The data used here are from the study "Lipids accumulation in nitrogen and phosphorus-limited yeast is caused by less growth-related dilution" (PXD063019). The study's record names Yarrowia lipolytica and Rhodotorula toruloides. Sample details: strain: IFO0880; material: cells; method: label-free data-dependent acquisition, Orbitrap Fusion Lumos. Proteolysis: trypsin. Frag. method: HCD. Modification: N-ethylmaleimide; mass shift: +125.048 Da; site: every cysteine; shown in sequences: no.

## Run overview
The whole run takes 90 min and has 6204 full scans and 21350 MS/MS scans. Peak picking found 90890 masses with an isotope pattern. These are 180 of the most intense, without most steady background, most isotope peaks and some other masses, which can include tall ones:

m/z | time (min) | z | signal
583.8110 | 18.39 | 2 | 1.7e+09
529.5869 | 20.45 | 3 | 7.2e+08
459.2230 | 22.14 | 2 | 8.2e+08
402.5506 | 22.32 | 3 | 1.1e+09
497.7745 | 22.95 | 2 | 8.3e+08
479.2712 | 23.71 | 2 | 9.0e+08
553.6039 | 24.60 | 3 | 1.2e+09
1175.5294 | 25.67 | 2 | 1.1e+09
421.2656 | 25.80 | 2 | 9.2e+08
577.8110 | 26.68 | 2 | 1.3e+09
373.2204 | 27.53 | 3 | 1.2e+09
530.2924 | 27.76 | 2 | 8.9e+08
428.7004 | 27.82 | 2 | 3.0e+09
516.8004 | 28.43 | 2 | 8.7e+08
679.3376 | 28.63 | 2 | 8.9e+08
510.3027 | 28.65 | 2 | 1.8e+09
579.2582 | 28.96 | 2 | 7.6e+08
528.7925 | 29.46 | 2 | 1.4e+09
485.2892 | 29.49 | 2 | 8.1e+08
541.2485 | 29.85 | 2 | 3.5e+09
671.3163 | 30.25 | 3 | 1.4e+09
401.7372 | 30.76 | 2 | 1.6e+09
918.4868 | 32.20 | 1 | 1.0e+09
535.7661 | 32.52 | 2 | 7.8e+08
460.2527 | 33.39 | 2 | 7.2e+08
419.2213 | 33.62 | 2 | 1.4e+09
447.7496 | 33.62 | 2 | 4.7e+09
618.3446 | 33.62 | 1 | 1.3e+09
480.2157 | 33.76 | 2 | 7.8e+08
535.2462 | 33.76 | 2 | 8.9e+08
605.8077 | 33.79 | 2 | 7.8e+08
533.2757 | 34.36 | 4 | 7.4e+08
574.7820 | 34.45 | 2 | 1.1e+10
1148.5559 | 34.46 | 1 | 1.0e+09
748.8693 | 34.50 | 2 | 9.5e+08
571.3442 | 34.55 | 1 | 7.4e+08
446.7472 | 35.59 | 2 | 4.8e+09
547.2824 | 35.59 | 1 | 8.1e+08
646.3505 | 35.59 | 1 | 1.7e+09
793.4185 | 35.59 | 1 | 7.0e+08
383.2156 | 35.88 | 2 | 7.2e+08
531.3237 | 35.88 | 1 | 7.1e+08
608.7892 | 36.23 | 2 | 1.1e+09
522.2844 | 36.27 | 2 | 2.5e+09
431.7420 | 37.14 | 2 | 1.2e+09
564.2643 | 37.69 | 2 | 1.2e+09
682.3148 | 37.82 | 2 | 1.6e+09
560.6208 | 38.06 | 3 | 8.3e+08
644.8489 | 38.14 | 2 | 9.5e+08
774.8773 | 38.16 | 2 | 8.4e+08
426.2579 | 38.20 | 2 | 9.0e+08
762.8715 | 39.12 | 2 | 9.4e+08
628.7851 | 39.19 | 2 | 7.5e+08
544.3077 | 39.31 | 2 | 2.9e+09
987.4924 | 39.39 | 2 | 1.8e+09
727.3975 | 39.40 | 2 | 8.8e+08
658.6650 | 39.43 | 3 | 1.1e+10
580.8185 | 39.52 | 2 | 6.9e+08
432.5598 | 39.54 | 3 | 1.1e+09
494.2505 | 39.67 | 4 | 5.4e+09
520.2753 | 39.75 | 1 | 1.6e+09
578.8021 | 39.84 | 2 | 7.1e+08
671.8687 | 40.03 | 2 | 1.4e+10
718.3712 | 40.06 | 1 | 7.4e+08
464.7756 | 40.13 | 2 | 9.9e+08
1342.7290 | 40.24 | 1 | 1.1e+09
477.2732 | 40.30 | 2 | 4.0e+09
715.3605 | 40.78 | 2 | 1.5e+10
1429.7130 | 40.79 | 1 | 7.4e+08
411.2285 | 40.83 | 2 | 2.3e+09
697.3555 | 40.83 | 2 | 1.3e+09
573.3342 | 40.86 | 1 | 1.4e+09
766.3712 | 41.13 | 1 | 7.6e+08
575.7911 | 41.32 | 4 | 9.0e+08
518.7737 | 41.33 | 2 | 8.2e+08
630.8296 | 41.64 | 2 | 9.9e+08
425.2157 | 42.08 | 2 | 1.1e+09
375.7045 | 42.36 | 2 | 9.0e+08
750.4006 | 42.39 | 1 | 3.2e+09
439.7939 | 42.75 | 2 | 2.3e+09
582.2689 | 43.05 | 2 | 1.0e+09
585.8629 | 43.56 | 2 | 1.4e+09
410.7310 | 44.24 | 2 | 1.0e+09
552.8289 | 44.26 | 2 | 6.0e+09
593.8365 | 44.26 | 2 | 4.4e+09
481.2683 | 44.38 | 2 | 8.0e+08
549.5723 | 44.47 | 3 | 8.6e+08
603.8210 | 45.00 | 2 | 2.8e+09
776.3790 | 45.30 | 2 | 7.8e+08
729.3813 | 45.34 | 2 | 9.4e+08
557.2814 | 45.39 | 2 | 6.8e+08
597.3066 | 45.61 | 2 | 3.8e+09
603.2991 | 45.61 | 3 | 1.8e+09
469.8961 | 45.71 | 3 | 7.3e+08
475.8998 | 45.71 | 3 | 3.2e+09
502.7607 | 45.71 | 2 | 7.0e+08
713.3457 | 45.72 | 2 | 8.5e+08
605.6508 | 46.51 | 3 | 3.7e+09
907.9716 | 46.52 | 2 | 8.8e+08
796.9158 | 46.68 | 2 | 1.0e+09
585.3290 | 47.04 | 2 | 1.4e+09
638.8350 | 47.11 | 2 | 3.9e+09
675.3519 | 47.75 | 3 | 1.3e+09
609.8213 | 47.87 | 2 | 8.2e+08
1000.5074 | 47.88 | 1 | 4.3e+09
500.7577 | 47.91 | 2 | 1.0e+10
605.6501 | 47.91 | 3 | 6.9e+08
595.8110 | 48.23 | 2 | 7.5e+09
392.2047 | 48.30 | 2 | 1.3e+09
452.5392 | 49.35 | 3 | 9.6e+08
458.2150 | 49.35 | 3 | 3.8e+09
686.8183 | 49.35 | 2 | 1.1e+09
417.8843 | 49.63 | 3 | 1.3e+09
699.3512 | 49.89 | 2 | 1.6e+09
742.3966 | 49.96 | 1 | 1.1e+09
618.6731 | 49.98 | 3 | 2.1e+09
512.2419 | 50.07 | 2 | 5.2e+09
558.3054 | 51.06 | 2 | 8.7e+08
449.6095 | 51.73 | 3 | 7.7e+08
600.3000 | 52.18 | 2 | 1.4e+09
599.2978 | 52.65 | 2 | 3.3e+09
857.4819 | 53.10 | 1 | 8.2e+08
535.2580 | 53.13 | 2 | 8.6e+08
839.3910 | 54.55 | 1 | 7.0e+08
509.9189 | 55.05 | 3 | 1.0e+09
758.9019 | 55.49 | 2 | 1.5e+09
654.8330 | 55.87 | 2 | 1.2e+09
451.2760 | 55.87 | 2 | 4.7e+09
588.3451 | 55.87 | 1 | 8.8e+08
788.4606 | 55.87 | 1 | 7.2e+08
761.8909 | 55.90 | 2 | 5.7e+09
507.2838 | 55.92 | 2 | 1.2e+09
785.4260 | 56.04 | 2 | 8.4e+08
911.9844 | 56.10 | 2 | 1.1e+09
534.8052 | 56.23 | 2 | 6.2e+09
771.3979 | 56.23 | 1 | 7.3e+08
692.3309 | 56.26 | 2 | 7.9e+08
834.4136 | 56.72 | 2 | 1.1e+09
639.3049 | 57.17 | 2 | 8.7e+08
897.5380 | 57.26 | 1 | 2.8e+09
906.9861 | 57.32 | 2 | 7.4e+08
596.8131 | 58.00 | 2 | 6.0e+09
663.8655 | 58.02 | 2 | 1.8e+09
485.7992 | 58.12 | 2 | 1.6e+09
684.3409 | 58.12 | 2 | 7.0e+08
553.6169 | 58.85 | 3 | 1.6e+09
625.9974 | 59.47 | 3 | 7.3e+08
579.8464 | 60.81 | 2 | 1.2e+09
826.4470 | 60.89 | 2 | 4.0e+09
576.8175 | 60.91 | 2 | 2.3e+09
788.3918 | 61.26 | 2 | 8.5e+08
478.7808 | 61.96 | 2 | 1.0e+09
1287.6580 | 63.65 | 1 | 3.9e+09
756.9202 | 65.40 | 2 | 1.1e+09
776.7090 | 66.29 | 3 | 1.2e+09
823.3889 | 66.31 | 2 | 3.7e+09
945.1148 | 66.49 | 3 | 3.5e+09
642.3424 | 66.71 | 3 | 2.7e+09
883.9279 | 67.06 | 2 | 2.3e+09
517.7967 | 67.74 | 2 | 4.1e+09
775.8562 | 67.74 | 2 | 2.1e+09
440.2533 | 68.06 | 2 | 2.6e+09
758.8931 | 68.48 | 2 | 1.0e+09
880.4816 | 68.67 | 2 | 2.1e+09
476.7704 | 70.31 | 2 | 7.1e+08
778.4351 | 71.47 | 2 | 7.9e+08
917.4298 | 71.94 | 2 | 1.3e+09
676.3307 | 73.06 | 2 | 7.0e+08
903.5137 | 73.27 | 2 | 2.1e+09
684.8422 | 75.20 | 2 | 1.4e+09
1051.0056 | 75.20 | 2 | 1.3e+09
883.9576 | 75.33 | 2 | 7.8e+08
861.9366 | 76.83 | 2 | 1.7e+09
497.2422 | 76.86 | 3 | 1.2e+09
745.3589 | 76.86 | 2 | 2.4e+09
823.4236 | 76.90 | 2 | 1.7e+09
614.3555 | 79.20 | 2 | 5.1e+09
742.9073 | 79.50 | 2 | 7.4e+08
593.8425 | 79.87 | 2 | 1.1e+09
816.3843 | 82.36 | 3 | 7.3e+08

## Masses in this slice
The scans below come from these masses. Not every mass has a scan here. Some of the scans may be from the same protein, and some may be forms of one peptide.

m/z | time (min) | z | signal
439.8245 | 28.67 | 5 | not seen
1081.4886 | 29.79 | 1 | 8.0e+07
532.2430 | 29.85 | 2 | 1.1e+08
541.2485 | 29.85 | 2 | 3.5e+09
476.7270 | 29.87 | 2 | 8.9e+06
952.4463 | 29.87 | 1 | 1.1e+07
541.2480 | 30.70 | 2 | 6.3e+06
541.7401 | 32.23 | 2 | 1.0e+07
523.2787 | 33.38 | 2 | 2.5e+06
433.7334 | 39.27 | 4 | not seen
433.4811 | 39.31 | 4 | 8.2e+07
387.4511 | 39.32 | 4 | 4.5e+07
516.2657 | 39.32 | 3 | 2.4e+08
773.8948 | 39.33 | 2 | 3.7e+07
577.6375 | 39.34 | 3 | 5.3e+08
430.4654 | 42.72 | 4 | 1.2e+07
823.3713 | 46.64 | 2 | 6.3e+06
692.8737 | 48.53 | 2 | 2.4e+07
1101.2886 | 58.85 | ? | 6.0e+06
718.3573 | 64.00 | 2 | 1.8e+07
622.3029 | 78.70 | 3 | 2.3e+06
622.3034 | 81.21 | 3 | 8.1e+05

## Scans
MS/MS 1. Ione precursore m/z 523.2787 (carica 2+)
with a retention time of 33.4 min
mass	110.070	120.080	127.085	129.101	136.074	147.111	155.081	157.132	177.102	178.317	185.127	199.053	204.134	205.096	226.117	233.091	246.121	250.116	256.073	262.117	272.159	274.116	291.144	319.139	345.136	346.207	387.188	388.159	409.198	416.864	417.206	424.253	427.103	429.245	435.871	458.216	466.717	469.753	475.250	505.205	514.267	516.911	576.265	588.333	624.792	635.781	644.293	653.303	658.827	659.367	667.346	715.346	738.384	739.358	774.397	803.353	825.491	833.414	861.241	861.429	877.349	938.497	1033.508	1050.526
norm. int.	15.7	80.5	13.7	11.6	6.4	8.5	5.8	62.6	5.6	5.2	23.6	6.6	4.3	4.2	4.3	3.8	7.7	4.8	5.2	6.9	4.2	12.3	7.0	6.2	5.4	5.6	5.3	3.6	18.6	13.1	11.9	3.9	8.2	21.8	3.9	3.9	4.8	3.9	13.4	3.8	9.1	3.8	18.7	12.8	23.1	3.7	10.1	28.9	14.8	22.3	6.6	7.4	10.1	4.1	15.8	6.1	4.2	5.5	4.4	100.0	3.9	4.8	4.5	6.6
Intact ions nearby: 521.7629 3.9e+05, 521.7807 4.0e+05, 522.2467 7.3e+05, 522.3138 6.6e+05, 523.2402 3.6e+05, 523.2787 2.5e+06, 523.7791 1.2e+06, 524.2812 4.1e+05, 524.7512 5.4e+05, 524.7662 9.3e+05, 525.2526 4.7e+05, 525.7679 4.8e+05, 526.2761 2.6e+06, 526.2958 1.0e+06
Rank 1: AISDAIEQAK
Posterior probability: 0.99
Source protein: Transketolase (AAT19DRAFT_15631, A0A2T0A7S1)
Ion assignments: y1-H2O = 129.101, y1 = 147.111, a2 = 157.132, b2 = 185.127, b3 = 272.159, y3 = 346.207, b4 = 387.188, b5 = 458.216, y4 = 475.250, parent-H2O²⁺ = 514.267, y5 = 588.333, y6 = 659.367, y7 = 774.397, y8 = 861.429

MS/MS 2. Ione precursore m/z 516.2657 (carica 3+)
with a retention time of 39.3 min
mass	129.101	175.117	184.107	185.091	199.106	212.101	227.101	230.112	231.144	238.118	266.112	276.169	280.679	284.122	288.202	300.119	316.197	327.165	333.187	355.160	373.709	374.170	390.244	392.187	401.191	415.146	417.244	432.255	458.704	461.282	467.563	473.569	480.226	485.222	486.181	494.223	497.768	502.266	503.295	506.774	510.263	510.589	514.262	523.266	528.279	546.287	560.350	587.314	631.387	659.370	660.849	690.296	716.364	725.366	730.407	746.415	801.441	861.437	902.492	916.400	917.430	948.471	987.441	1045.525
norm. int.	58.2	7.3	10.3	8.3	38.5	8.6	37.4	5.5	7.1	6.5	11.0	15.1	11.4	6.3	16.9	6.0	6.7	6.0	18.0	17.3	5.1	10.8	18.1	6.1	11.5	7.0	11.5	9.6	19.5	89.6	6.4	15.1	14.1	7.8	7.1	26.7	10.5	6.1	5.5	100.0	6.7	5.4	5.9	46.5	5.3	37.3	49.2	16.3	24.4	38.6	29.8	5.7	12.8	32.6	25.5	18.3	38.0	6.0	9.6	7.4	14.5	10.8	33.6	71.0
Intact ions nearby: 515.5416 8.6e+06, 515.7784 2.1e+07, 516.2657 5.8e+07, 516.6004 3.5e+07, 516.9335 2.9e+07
Rank 1: PEFKPSDDAVASRK
Posterior probability: 0.99
Source protein: Transketolase (AAT19DRAFT_15631, A0A2T0A7S1)
Ion assignments: y1-H2O = 129.101, int. PS = 185.091, a2 = 199.106, b2 = 227.101, y4²⁺ = 231.144, int. FK = 276.169, y5²⁺ = 280.679, int. PSD = 300.119, y6²⁺ = 316.197, y7²⁺ = 373.709, b3 = 374.170, y3 = 390.244, b7-H2O²⁺ = 392.187, b7²⁺ = 401.191, int. PSDD = 415.146, b8²⁺ = 458.704, y4 = 461.282, b9-H2O²⁺ = 485.222, int. PSDDA = 486.181, b9²⁺ = 494.223, b4 = 502.266, parent-H2O³⁺ = 510.263, parent-NH3³⁺ = 510.589, y10-H2O²⁺ = 514.262, y10²⁺ = 523.266, y5 = 560.350, y11²⁺ = 587.314, y6 = 631.387, y12²⁺ = 660.849, y13-H2O²⁺ = 716.364, y13²⁺ = 725.366, y7 = 746.415, y8 = 861.437, b8 = 916.400, y9 = 948.471, b9 = 987.441, y10 = 1045.525

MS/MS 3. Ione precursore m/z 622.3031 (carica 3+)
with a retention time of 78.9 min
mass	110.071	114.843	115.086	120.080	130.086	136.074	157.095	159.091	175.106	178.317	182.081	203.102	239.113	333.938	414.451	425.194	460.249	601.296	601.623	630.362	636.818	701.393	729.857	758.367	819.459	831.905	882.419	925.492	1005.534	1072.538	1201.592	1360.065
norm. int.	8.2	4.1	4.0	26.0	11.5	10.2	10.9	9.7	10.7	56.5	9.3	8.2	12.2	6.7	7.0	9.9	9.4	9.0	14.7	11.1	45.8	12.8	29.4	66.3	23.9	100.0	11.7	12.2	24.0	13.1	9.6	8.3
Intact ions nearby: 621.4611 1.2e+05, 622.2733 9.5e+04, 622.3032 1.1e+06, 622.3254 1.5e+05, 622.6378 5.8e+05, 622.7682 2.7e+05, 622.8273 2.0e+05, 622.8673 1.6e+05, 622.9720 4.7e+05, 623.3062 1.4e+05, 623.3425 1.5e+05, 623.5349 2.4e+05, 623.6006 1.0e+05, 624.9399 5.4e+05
Rank 1: TTFGWAEFSHAAVGIDR
Posterior probability: 0.99
Source protein: Transketolase (AAT19DRAFT_15631, A0A2T0A7S1)
Ion assignments: imm H = 110.071, imm F = 120.080, int. VG = 157.095, imm W = 159.091, a2 = 175.106, b2 = 203.102, y4 = 460.249, y11²⁺ = 601.296, y6 = 630.362, y12²⁺ = 636.818, y7 = 701.393, y13²⁺ = 729.857, y14²⁺ = 758.367, y15²⁺ = 831.905, y16²⁺ = 882.419, y9 = 925.492, y10 = 1072.538, y11 = 1201.592

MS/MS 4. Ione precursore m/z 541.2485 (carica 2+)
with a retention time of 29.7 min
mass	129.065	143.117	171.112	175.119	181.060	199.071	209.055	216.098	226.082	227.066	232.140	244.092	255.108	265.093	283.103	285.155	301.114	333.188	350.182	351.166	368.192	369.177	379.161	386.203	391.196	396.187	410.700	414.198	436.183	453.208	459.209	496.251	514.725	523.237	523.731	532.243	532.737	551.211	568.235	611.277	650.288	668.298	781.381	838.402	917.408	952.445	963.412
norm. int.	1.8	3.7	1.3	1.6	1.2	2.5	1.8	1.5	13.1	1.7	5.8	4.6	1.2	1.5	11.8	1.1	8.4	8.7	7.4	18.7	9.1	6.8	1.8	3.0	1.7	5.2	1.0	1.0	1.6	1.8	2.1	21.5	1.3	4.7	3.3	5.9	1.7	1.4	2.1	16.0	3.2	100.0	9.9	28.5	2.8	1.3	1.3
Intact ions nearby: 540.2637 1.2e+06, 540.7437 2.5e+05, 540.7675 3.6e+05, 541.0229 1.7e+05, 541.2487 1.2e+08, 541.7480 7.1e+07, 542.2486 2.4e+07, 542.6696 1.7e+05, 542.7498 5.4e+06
Rank 1: ENGLGDYTGR
Posterior probability: 0.99
Source protein: Transketolase (AAT19DRAFT_15631, A0A2T0A7S1)
Ion assignments: int. GL-CO = 143.117, int. GL = 171.112, y1 = 175.119, a2 = 216.098, b2-H2O = 226.082, b2-NH3 = 227.066, y2 = 232.140, b2 = 244.092, b3-H2O = 283.103, int. NGL = 285.155, b3 = 301.114, y3 = 333.188, a4 = 386.203, y7²⁺ = 391.196, b4-H2O = 396.187, y8-H2O²⁺ = 410.700, b4 = 414.198, b5-H2O = 453.208, y4 = 496.251, parent-H2O²⁺ = 532.243, parent-NH3²⁺ = 532.737, b6-H2O = 568.235, y5 = 611.277, y6-H2O = 650.288, y6 = 668.298, y7 = 781.381, y8 = 838.402, y9 = 952.445

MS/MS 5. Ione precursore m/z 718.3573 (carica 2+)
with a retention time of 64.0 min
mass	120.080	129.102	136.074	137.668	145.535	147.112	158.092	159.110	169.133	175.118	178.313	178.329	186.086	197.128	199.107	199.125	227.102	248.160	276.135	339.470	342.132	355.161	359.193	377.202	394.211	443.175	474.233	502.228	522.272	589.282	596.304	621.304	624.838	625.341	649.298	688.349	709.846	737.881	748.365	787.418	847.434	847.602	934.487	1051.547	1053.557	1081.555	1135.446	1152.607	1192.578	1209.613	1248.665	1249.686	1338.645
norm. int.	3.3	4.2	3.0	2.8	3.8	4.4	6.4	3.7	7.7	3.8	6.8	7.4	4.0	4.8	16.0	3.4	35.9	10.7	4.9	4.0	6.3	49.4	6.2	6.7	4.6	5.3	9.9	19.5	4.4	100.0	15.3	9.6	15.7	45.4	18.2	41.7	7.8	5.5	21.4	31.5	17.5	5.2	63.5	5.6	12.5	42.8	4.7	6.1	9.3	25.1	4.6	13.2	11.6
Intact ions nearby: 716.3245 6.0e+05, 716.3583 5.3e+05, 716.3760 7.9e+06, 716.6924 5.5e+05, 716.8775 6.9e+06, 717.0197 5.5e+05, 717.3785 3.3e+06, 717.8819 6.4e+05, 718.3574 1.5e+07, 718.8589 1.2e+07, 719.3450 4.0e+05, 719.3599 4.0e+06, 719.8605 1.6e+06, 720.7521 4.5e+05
Rank 1: PEQFFVVPDETK
Posterior probability: 0.99
Source protein: Transketolase (AAT19DRAFT_15631, A0A2T0A7S1)
Ion assignments: imm F = 120.080, y1-H2O = 129.102, y1 = 147.112, int. VP-CO = 169.133, int. VP = 197.128, a2 = 199.107, b2 = 227.102, y2 = 248.160, int. QF = 276.135, int. PDE = 342.132, b3 = 355.161, y3-H2O = 359.193, y3 = 377.202, y7²⁺ = 394.211, int. PDET = 443.175, a4 = 474.233, b4 = 502.228, int. QFFV = 522.272, y5 = 589.282, y10-H2O²⁺ = 596.304, a5 = 621.304, b5 = 649.298, y6 = 688.349, parent-NH3²⁺ = 709.846, b6 = 748.365, y7 = 787.418, b7 = 847.434, y8 = 934.487, y9 = 1081.555, y10-NH3 = 1192.578, y10 = 1209.613, y11 = 1338.645

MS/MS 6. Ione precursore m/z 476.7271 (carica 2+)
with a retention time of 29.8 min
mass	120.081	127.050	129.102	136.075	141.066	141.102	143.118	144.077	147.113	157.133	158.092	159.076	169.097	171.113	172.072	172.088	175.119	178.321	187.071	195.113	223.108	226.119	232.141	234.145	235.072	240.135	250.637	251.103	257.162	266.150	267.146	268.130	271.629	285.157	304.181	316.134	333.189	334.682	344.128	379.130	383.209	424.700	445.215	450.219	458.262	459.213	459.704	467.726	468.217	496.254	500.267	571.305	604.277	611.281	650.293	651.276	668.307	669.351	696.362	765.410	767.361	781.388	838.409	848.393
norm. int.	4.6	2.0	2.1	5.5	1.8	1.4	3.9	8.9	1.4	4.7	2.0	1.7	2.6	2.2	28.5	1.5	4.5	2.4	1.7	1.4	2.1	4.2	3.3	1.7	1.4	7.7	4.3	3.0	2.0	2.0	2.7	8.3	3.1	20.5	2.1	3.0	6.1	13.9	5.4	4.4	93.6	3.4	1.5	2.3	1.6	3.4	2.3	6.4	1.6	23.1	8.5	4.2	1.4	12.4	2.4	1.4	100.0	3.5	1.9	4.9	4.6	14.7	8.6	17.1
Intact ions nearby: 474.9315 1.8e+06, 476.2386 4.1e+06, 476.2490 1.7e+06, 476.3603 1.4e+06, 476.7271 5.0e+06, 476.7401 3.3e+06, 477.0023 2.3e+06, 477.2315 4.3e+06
Relative to scan 4, this peptide measures about 129.04 Da lighter. The two peak together, so the shorter may have broken off the longer in the ion source. The peaks in common include scan 4's y1, y2, y3, y4, y5, y6, y7 and y8. Moved by the same mass: that scan's b3 to 172.072 (b2 here), b4 to 285.157 (b3 here).
Rank 1: NGLGDYTGR
Posterior probability: 0.99
Source protein: Transketolase (AAT19DRAFT_15631, A0A2T0A7S1)
Ion assignments: imm Y = 136.075, int. TG-H2O = 141.066, int. GL-CO = 143.118, a2 = 144.077, y1-NH3 = 158.092, int. TG = 159.076, int. GL = 171.113, b2 = 172.072, y1 = 175.119, y2 = 232.141, a3 = 257.162, b3-H2O = 267.146, b3-NH3 = 268.130, b3 = 285.157, y3 = 333.189, parent-H2O²⁺ = 467.726, parent-NH3²⁺ = 468.217, y4 = 496.254, y5 = 611.281, y6-H2O = 650.293, y6-NH3 = 651.276, y6 = 668.307, y7 = 781.388, y8 = 838.409

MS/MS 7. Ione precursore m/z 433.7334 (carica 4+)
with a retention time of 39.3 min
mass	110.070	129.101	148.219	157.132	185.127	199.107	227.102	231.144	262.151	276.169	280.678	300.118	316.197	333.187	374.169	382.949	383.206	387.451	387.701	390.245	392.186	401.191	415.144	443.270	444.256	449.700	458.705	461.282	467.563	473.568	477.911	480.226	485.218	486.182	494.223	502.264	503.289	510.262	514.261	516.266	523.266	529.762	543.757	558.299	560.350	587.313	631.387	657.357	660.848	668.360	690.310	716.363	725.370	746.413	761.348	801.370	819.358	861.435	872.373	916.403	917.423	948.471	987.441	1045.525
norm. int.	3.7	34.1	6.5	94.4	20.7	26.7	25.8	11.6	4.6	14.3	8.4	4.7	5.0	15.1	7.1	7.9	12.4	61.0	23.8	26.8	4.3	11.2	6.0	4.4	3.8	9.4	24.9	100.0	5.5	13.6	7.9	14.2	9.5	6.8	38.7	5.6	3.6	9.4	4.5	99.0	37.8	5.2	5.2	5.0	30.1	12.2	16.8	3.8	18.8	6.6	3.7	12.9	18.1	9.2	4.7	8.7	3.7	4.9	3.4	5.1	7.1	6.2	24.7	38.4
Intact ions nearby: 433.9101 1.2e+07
Rank 1: ALPEFKPSDDAVASRK picked at isotope +1
Posterior probability: 0.99
Source protein: Transketolase (AAT19DRAFT_15631, A0A2T0A7S1)
Ion assignments: y1-H2O = 129.101, a2 = 157.132, b2 = 185.127, int. PE-CO = 199.107, int. PE = 227.102, y4²⁺ = 231.144, int. FK = 276.169, y5²⁺ = 280.678, int. PSD = 300.118, y6²⁺ = 316.197, int. PEF = 374.169, y14⁴⁺ = 387.451, y14⁴⁺+i = 387.701, y3 = 390.245, int. PSDD = 415.144, y4-H2O = 443.270, y4-NH3 = 444.256, y4 = 461.282, int. PSDDA = 486.182, int. PEFK = 502.264, y10-H2O²⁺ = 514.261, y14³⁺ = 516.266, y10²⁺ = 523.266, y5 = 560.350, y11²⁺ = 587.313, y6 = 631.387, y12²⁺ = 660.848, y13-H2O²⁺ = 716.363, y13²⁺ = 725.370, y7 = 746.413, y8 = 861.435, y9 = 948.471, y10 = 1045.525

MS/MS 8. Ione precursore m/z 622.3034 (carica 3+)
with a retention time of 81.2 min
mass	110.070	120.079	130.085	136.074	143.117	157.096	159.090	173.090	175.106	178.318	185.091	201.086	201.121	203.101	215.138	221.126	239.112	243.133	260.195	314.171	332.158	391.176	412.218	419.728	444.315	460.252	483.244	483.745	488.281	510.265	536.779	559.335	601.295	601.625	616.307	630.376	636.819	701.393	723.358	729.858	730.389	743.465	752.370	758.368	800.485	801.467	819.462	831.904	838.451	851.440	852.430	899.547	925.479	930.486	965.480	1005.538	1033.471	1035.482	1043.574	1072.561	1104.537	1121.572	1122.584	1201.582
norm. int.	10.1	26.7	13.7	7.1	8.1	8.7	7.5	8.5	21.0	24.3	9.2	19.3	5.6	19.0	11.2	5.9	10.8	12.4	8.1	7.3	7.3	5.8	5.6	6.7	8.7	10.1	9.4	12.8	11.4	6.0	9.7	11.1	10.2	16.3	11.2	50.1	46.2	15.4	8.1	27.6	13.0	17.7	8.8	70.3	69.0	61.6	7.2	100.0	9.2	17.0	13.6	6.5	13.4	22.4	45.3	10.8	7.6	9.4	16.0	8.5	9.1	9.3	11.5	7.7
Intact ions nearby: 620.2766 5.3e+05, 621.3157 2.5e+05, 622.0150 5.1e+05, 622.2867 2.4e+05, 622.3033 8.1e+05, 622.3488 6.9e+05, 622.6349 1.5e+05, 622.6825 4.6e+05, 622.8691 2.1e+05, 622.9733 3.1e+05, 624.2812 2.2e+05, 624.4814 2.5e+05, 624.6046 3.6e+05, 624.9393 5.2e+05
The same precursor as scan 3, but 2 min later. Recurring here: scan 3's y9, y10, y11, y11²⁺, y12²⁺, y13²⁺, y14²⁺ and y15²⁺.
Rank 1: TTFGWAEFSHAAVGIDR
Posterior probability: 0.99
Source protein: Transketolase (AAT19DRAFT_15631, A0A2T0A7S1)
Ion assignments: imm H = 110.070, imm F = 120.079, int. VG = 157.096, imm W = 159.090, int. AE-CO = 173.090, a2 = 175.106, b2-H2O = 185.091, int. AE = 201.086, b2 = 203.101, b3-H2O = 332.158, int. FGW = 391.176, y8²⁺ = 419.728, y4 = 460.252, y10²⁺ = 536.779, y11²⁺ = 601.295, parent-H2O³⁺ = 616.307, y12²⁺ = 636.819, y7 = 701.393, y13²⁺ = 729.858, y14²⁺ = 758.368, y15²⁺ = 831.904, y8 = 838.451, y9 = 925.479, y10 = 1072.561, y11 = 1201.582

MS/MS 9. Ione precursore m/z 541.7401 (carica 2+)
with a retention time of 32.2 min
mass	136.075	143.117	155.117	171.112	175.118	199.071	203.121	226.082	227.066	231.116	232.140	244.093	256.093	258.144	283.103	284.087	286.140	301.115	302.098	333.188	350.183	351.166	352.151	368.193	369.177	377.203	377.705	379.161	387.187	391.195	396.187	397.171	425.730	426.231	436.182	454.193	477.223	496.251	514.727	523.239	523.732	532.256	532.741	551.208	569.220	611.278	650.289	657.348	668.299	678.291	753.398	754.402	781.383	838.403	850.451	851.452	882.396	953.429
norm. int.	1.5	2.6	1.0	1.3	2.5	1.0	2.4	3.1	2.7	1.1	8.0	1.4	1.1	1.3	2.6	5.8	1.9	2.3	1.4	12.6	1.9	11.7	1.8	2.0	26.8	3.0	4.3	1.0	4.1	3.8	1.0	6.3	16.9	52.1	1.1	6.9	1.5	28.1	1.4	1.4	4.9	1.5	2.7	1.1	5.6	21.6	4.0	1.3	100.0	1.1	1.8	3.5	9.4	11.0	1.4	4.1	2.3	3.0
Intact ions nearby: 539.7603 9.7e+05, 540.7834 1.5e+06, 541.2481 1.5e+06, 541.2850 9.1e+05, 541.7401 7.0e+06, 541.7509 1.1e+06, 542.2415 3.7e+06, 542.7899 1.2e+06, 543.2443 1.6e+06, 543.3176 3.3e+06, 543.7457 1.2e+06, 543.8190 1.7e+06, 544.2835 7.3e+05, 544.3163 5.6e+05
Relative to scan 4, the neutral mass is about 0.98 Da heavier. Shared peaks include that scan's y2, y3, y4, y5, y6, y7, y7²⁺ and y8. Shifted by that mass: that scan's b3 to 302.098, y9 to 953.429.
Rank 1: EN(deam)GLGDYTGR
Posterior probability: 0.98
Source protein: Transketolase (AAT19DRAFT_15631, A0A2T0A7S1)
Ion assignments: imm Y = 136.075, int. GL-CO = 143.117, int. GL = 171.112, y1 = 175.118, b2-H2O = 227.066, y2 = 232.140, b3-H2O = 284.087, int. N(deam)GL = 286.140, b3 = 302.098, y3 = 333.188, y7²⁺ = 391.195, b4-H2O = 397.171, b5-H2O = 454.193, y9²⁺ = 477.223, y4 = 496.251, parent-H2O²⁺ = 532.741, b6-H2O = 569.220, y5 = 611.278, y6-H2O = 650.289, y6 = 668.299, y7 = 781.383, y8 = 838.403, y9 = 953.429

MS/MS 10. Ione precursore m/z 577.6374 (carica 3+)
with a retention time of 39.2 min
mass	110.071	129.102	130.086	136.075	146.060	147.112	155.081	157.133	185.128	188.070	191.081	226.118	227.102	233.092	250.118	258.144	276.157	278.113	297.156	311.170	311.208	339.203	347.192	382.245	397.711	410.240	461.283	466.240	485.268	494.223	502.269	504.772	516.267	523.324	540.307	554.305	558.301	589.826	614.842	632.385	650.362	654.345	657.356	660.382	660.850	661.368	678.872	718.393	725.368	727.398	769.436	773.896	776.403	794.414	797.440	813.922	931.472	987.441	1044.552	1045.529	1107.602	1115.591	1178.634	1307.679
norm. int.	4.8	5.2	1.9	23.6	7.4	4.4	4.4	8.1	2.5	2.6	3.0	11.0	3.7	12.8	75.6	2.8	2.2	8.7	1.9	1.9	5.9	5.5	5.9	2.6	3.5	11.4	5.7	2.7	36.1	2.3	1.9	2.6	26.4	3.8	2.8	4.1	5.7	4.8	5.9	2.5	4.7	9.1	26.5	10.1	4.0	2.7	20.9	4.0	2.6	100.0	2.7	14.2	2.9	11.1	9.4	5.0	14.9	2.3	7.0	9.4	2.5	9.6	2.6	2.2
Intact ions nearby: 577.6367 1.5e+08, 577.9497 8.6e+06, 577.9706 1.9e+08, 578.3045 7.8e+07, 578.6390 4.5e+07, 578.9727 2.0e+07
Against scan 2, the neutral mass is about 184.12 Da heavier. The two peak together, so the shorter may have broken off the longer in the ion source. Recurring here: scan 2's y4, y10, y12²⁺ and y13²⁺.
Rank 1: ALPEFKPSDDAVASRK
Posterior probability: 0.90
Source protein: Transketolase (AAT19DRAFT_15631, A0A2T0A7S1)
Ion assignments: y1-H2O = 129.102, y1-NH3 = 130.086, y1 = 147.112, a2 = 157.133, b2 = 185.128, y4 = 461.283, y14³⁺ = 516.267, y12²⁺ = 660.850, y13²⁺ = 725.368, y14²⁺ = 773.896, y10 = 1045.529

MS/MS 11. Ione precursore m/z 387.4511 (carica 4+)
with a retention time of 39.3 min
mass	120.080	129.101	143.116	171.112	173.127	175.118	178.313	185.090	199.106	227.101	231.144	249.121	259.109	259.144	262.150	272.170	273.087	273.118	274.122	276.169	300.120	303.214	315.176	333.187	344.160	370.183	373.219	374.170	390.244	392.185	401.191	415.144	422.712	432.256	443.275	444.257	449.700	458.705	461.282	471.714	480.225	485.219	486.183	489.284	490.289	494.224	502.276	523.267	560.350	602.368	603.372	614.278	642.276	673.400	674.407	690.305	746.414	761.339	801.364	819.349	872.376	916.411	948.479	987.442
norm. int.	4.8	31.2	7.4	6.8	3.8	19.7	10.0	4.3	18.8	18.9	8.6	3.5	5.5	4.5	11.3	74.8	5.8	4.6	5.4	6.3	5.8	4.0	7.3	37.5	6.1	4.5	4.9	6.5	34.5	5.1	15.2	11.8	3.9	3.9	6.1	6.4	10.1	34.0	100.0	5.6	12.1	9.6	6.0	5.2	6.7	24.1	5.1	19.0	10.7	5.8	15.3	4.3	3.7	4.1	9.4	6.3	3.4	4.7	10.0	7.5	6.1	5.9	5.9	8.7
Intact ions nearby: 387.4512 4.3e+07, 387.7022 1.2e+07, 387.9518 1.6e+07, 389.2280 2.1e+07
Same neutral mass as scan 2, at another charge and at about the same time. Shared peaks include scan 2's b9²⁺, y3, y4, y4²⁺, y5, y7, y9 and y10²⁺.
Rank 1: PEFKPSDDAVASRK
Posterior probability: 0.99
Source protein: Transketolase (AAT19DRAFT_15631, A0A2T0A7S1)
Ion assignments: imm F = 120.080, y1-H2O = 129.101, int. AV-CO = 143.116, int. AV = 171.112, int. PS = 185.090, a2 = 199.106, b2 = 227.101, y4²⁺ = 231.144, y5-NH3²⁺ = 272.170, int. FK = 276.169, int. PSD = 300.120, y2 = 303.214, int. ASR = 315.176, y3-NH3 = 373.219, b3 = 374.170, y3 = 390.244, b7-H2O²⁺ = 392.185, b7²⁺ = 401.191, int. PSDD = 415.144, y8-NH3²⁺ = 422.712, y4-H2O = 443.275, y4-NH3 = 444.257, b8-H2O²⁺ = 449.700, b8²⁺ = 458.705, y4 = 461.282, b9-H2O²⁺ = 485.219, int. PSDDA = 486.183, b9²⁺ = 494.224, y10²⁺ = 523.267, y5 = 560.350, b12-NH3²⁺ = 614.278, y7 = 746.414, b8 = 916.411, y9 = 948.479, b9 = 987.442

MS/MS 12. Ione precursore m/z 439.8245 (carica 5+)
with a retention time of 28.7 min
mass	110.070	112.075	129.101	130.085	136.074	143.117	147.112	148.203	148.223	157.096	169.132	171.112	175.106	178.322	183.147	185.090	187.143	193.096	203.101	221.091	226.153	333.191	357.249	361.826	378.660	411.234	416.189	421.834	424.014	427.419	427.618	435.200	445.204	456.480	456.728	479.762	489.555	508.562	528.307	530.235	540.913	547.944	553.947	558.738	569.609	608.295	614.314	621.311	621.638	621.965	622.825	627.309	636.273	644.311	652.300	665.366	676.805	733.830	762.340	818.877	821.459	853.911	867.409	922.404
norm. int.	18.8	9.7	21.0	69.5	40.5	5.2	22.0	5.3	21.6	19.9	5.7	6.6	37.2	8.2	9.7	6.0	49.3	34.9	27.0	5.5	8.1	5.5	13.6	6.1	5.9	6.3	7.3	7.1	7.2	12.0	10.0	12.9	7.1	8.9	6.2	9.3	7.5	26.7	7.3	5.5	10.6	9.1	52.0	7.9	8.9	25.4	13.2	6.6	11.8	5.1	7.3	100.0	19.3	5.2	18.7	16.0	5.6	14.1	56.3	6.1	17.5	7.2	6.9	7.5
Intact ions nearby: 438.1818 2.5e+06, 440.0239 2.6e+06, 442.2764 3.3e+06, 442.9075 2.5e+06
Rank 1: TTIGYGSRDQGTHGVHGNPLK
Posterior probability: 0.98
Source protein: Transketolase (AAT19DRAFT_15631, A0A2T0A7S1)
Ion assignments: imm H = 110.070, y1-H2O = 129.101, y1-NH3 = 130.085, imm Y = 136.074, int. IG-CO = 143.117, y1 = 147.112, int. GV = 157.096, int. IG = 171.112, a2 = 175.106, b2-H2O = 185.090, int. GY-CO = 193.096, b2 = 203.101, int. GY = 221.091, y6²⁺ = 333.191, y3 = 357.249, y8²⁺ = 411.234, int. GSRD = 416.189, y9²⁺ = 479.762, y5 = 528.307, y16³⁺ = 553.947, y17³⁺ = 608.295, y12-NH3²⁺ = 614.314, y12²⁺ = 622.825, y18³⁺ = 627.309, y6 = 665.366, y8 = 821.459, b17-H2O²⁺ = 853.911

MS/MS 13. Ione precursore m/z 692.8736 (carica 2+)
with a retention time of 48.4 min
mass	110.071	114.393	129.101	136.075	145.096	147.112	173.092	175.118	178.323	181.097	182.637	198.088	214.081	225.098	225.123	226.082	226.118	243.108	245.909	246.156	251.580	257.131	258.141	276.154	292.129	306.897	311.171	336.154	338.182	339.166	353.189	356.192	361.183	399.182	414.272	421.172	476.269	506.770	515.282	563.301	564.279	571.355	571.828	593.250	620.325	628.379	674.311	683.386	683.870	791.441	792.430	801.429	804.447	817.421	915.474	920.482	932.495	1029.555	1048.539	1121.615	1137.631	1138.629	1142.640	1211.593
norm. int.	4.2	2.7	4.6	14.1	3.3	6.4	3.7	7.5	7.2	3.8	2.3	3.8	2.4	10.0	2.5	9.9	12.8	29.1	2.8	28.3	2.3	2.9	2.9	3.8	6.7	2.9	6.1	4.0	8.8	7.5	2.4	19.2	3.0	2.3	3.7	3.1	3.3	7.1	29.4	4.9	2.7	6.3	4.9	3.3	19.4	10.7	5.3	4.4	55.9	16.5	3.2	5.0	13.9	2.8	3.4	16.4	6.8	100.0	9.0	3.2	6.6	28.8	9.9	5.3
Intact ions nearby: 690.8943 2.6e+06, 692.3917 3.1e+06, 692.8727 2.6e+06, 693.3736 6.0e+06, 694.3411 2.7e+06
Rank 1: QNLPQLAGSSIEK
Posterior probability: 0.99
Source protein: Transketolase (AAT19DRAFT_15631, A0A2T0A7S1)
Ion assignments: y1-H2O = 129.101, y1 = 147.112, b2-H2O = 225.098, b2-NH3 = 226.082, int. PQ = 226.118, b2 = 243.108, y2-H2O = 258.141, y2 = 276.154, b3-H2O = 338.182, b3-NH3 = 339.166, b3 = 356.192, y4 = 476.269, y10-NH3²⁺ = 506.770, y10²⁺ = 515.282, y5 = 563.301, b5-NH3 = 564.279, y11²⁺ = 571.828, y6 = 620.325, parent-H2O²⁺ = 683.870, y8 = 804.447, y9-NH3 = 915.474, y9 = 932.495, y10 = 1029.555, y11 = 1142.640

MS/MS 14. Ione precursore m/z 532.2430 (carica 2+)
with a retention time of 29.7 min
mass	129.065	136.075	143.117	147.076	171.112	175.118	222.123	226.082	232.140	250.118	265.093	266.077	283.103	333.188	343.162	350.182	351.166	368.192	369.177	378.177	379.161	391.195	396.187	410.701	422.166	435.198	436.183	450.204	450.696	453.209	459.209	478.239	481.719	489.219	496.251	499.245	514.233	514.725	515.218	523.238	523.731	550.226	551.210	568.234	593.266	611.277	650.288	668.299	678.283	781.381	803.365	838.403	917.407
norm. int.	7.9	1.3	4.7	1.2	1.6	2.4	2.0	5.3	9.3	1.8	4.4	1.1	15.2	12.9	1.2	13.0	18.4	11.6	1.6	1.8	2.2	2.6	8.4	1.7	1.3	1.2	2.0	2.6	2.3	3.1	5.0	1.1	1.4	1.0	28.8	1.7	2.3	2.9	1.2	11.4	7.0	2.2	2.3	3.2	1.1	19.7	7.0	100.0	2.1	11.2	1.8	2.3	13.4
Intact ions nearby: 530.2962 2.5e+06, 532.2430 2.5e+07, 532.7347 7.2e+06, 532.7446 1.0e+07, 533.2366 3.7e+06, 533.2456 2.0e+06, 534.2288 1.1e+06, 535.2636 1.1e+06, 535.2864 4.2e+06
Against scan 4, the neutral mass is about 18.01 Da lighter. The peaks in common include scan 4's y2, y3, y4, y5, y6, y7, y7²⁺ and y8. Shifted by that mass: that scan's b2 to 226.082, b3 to 283.103, b4 to 396.187.
Rank 1: (pyro)-ENGLGDYTGR
Posterior probability: 0.65
Source protein: Transketolase (AAT19DRAFT_15631, A0A2T0A7S1), if the peptide is right
Ion assignments: imm Y = 136.075, int. GL-CO = 143.117, int. GL = 171.112, y1 = 175.118, b2 = 226.082, y2 = 232.140, b3-H2O = 265.093, b3-NH3 = 266.077, b3 = 283.103, y3 = 333.188, int. GLGD = 343.162, a4 = 368.192, b4-H2O = 378.177, b4-NH3 = 379.161, y7²⁺ = 391.195, b4 = 396.187, y8-H2O²⁺ = 410.701, b5-H2O = 435.198, b5-NH3 = 436.183, b5 = 453.209, y4-H2O = 478.239, y4 = 496.251, parent-H2O²⁺ = 523.238, parent-NH3²⁺ = 523.731, b6-H2O = 550.226, b6-NH3 = 551.210, b6 = 568.234, y5-H2O = 593.266, y5 = 611.277, y6-H2O = 650.288, y6 = 668.299, y7 = 781.381, y8 = 838.403

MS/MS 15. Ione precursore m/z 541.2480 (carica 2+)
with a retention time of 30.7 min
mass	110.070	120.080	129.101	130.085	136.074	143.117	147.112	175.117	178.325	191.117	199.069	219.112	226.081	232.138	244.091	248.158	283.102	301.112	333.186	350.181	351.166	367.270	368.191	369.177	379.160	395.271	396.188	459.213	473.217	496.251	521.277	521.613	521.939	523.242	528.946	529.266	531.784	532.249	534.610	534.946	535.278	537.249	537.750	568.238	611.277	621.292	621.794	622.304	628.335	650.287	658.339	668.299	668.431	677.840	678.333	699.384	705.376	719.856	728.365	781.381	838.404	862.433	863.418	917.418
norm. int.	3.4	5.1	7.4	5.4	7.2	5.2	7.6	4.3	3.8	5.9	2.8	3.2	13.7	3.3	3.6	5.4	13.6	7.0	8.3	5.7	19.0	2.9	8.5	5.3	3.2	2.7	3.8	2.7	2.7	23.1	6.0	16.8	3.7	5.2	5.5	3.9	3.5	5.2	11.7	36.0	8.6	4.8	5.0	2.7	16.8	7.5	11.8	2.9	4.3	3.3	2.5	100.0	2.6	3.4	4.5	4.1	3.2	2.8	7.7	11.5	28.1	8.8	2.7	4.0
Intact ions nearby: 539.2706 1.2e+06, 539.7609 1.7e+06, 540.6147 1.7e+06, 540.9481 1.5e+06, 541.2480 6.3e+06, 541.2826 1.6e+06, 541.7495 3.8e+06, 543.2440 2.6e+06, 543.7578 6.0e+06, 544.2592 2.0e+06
Same precursor as scan 4. Recurring here: scan 4's y1, y2, y3, y4, y5, y6, y7 and y8.
Rank 1: ENGLGDYTGR
Posterior probability: 0.99
Source protein: Transketolase (AAT19DRAFT_15631, A0A2T0A7S1)
Ion assignments: imm Y = 136.074, y1 = 175.117, b2-H2O = 226.081, y2 = 232.138, b2 = 244.091, b3-H2O = 283.102, b3 = 301.112, y3 = 333.186, b4-H2O = 396.188, y4 = 496.251, parent-H2O²⁺ = 532.249, b6-H2O = 568.238, y5 = 611.277, y6-H2O = 650.287, y6 = 668.299, y7 = 781.381, y8 = 838.404

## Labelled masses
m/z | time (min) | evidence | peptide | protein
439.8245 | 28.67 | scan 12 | TTIGYGSRDQGTHGVHGNPLK | Transketolase (A0A2T0A7S1)
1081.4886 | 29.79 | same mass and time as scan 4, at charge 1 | ENGLGDYTGR | Transketolase (A0A2T0A7S1)
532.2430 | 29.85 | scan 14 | (pyro)-ENGLGDYTGR (uncertain) | Transketolase (A0A2T0A7S1), if the peptide is right
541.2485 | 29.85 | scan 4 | ENGLGDYTGR | Transketolase (A0A2T0A7S1)
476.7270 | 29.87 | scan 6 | NGLGDYTGR | Transketolase (A0A2T0A7S1)
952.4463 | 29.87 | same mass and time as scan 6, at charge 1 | NGLGDYTGR | Transketolase (A0A2T0A7S1)
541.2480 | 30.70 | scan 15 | ENGLGDYTGR | Transketolase (A0A2T0A7S1)
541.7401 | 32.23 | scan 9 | EN(deam)GLGDYTGR | Transketolase (A0A2T0A7S1)
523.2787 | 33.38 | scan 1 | AISDAIEQAK | Transketolase (A0A2T0A7S1)
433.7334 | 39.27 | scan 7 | ALPEFKPSDDAVASRK picked at isotope +1 | Transketolase (A0A2T0A7S1)
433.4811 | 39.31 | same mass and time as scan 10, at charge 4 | ALPEFKPSDDAVASRK | Transketolase (A0A2T0A7S1)
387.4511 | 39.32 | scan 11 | PEFKPSDDAVASRK | Transketolase (A0A2T0A7S1)
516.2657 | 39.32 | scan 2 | PEFKPSDDAVASRK | Transketolase (A0A2T0A7S1)
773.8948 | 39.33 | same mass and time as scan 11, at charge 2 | PEFKPSDDAVASRK | Transketolase (A0A2T0A7S1)
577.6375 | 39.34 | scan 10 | ALPEFKPSDDAVASRK | Transketolase (A0A2T0A7S1)
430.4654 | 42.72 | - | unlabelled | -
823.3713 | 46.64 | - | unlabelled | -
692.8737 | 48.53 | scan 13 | QNLPQLAGSSIEK | Transketolase (A0A2T0A7S1)
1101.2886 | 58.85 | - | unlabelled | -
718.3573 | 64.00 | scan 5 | PEQFFVVPDETK | Transketolase (A0A2T0A7S1)
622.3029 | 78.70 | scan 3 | TTFGWAEFSHAAVGIDR | Transketolase (A0A2T0A7S1)
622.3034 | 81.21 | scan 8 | TTFGWAEFSHAAVGIDR | Transketolase (A0A2T0A7S1)

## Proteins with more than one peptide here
- Scans 1, 2, 3, 4, 5, 6, 7, 8, 9, 10, 11, 12, 13 and 15: 9 peptides of Transketolase (AAT19DRAFT_15631, A0A2T0A7S1). These scans cover residues 229-238, 251-271, 286-297, 347-362, 403-412, 532-544 and 622-638 of its 687 residues. Scan 14 may belong here too.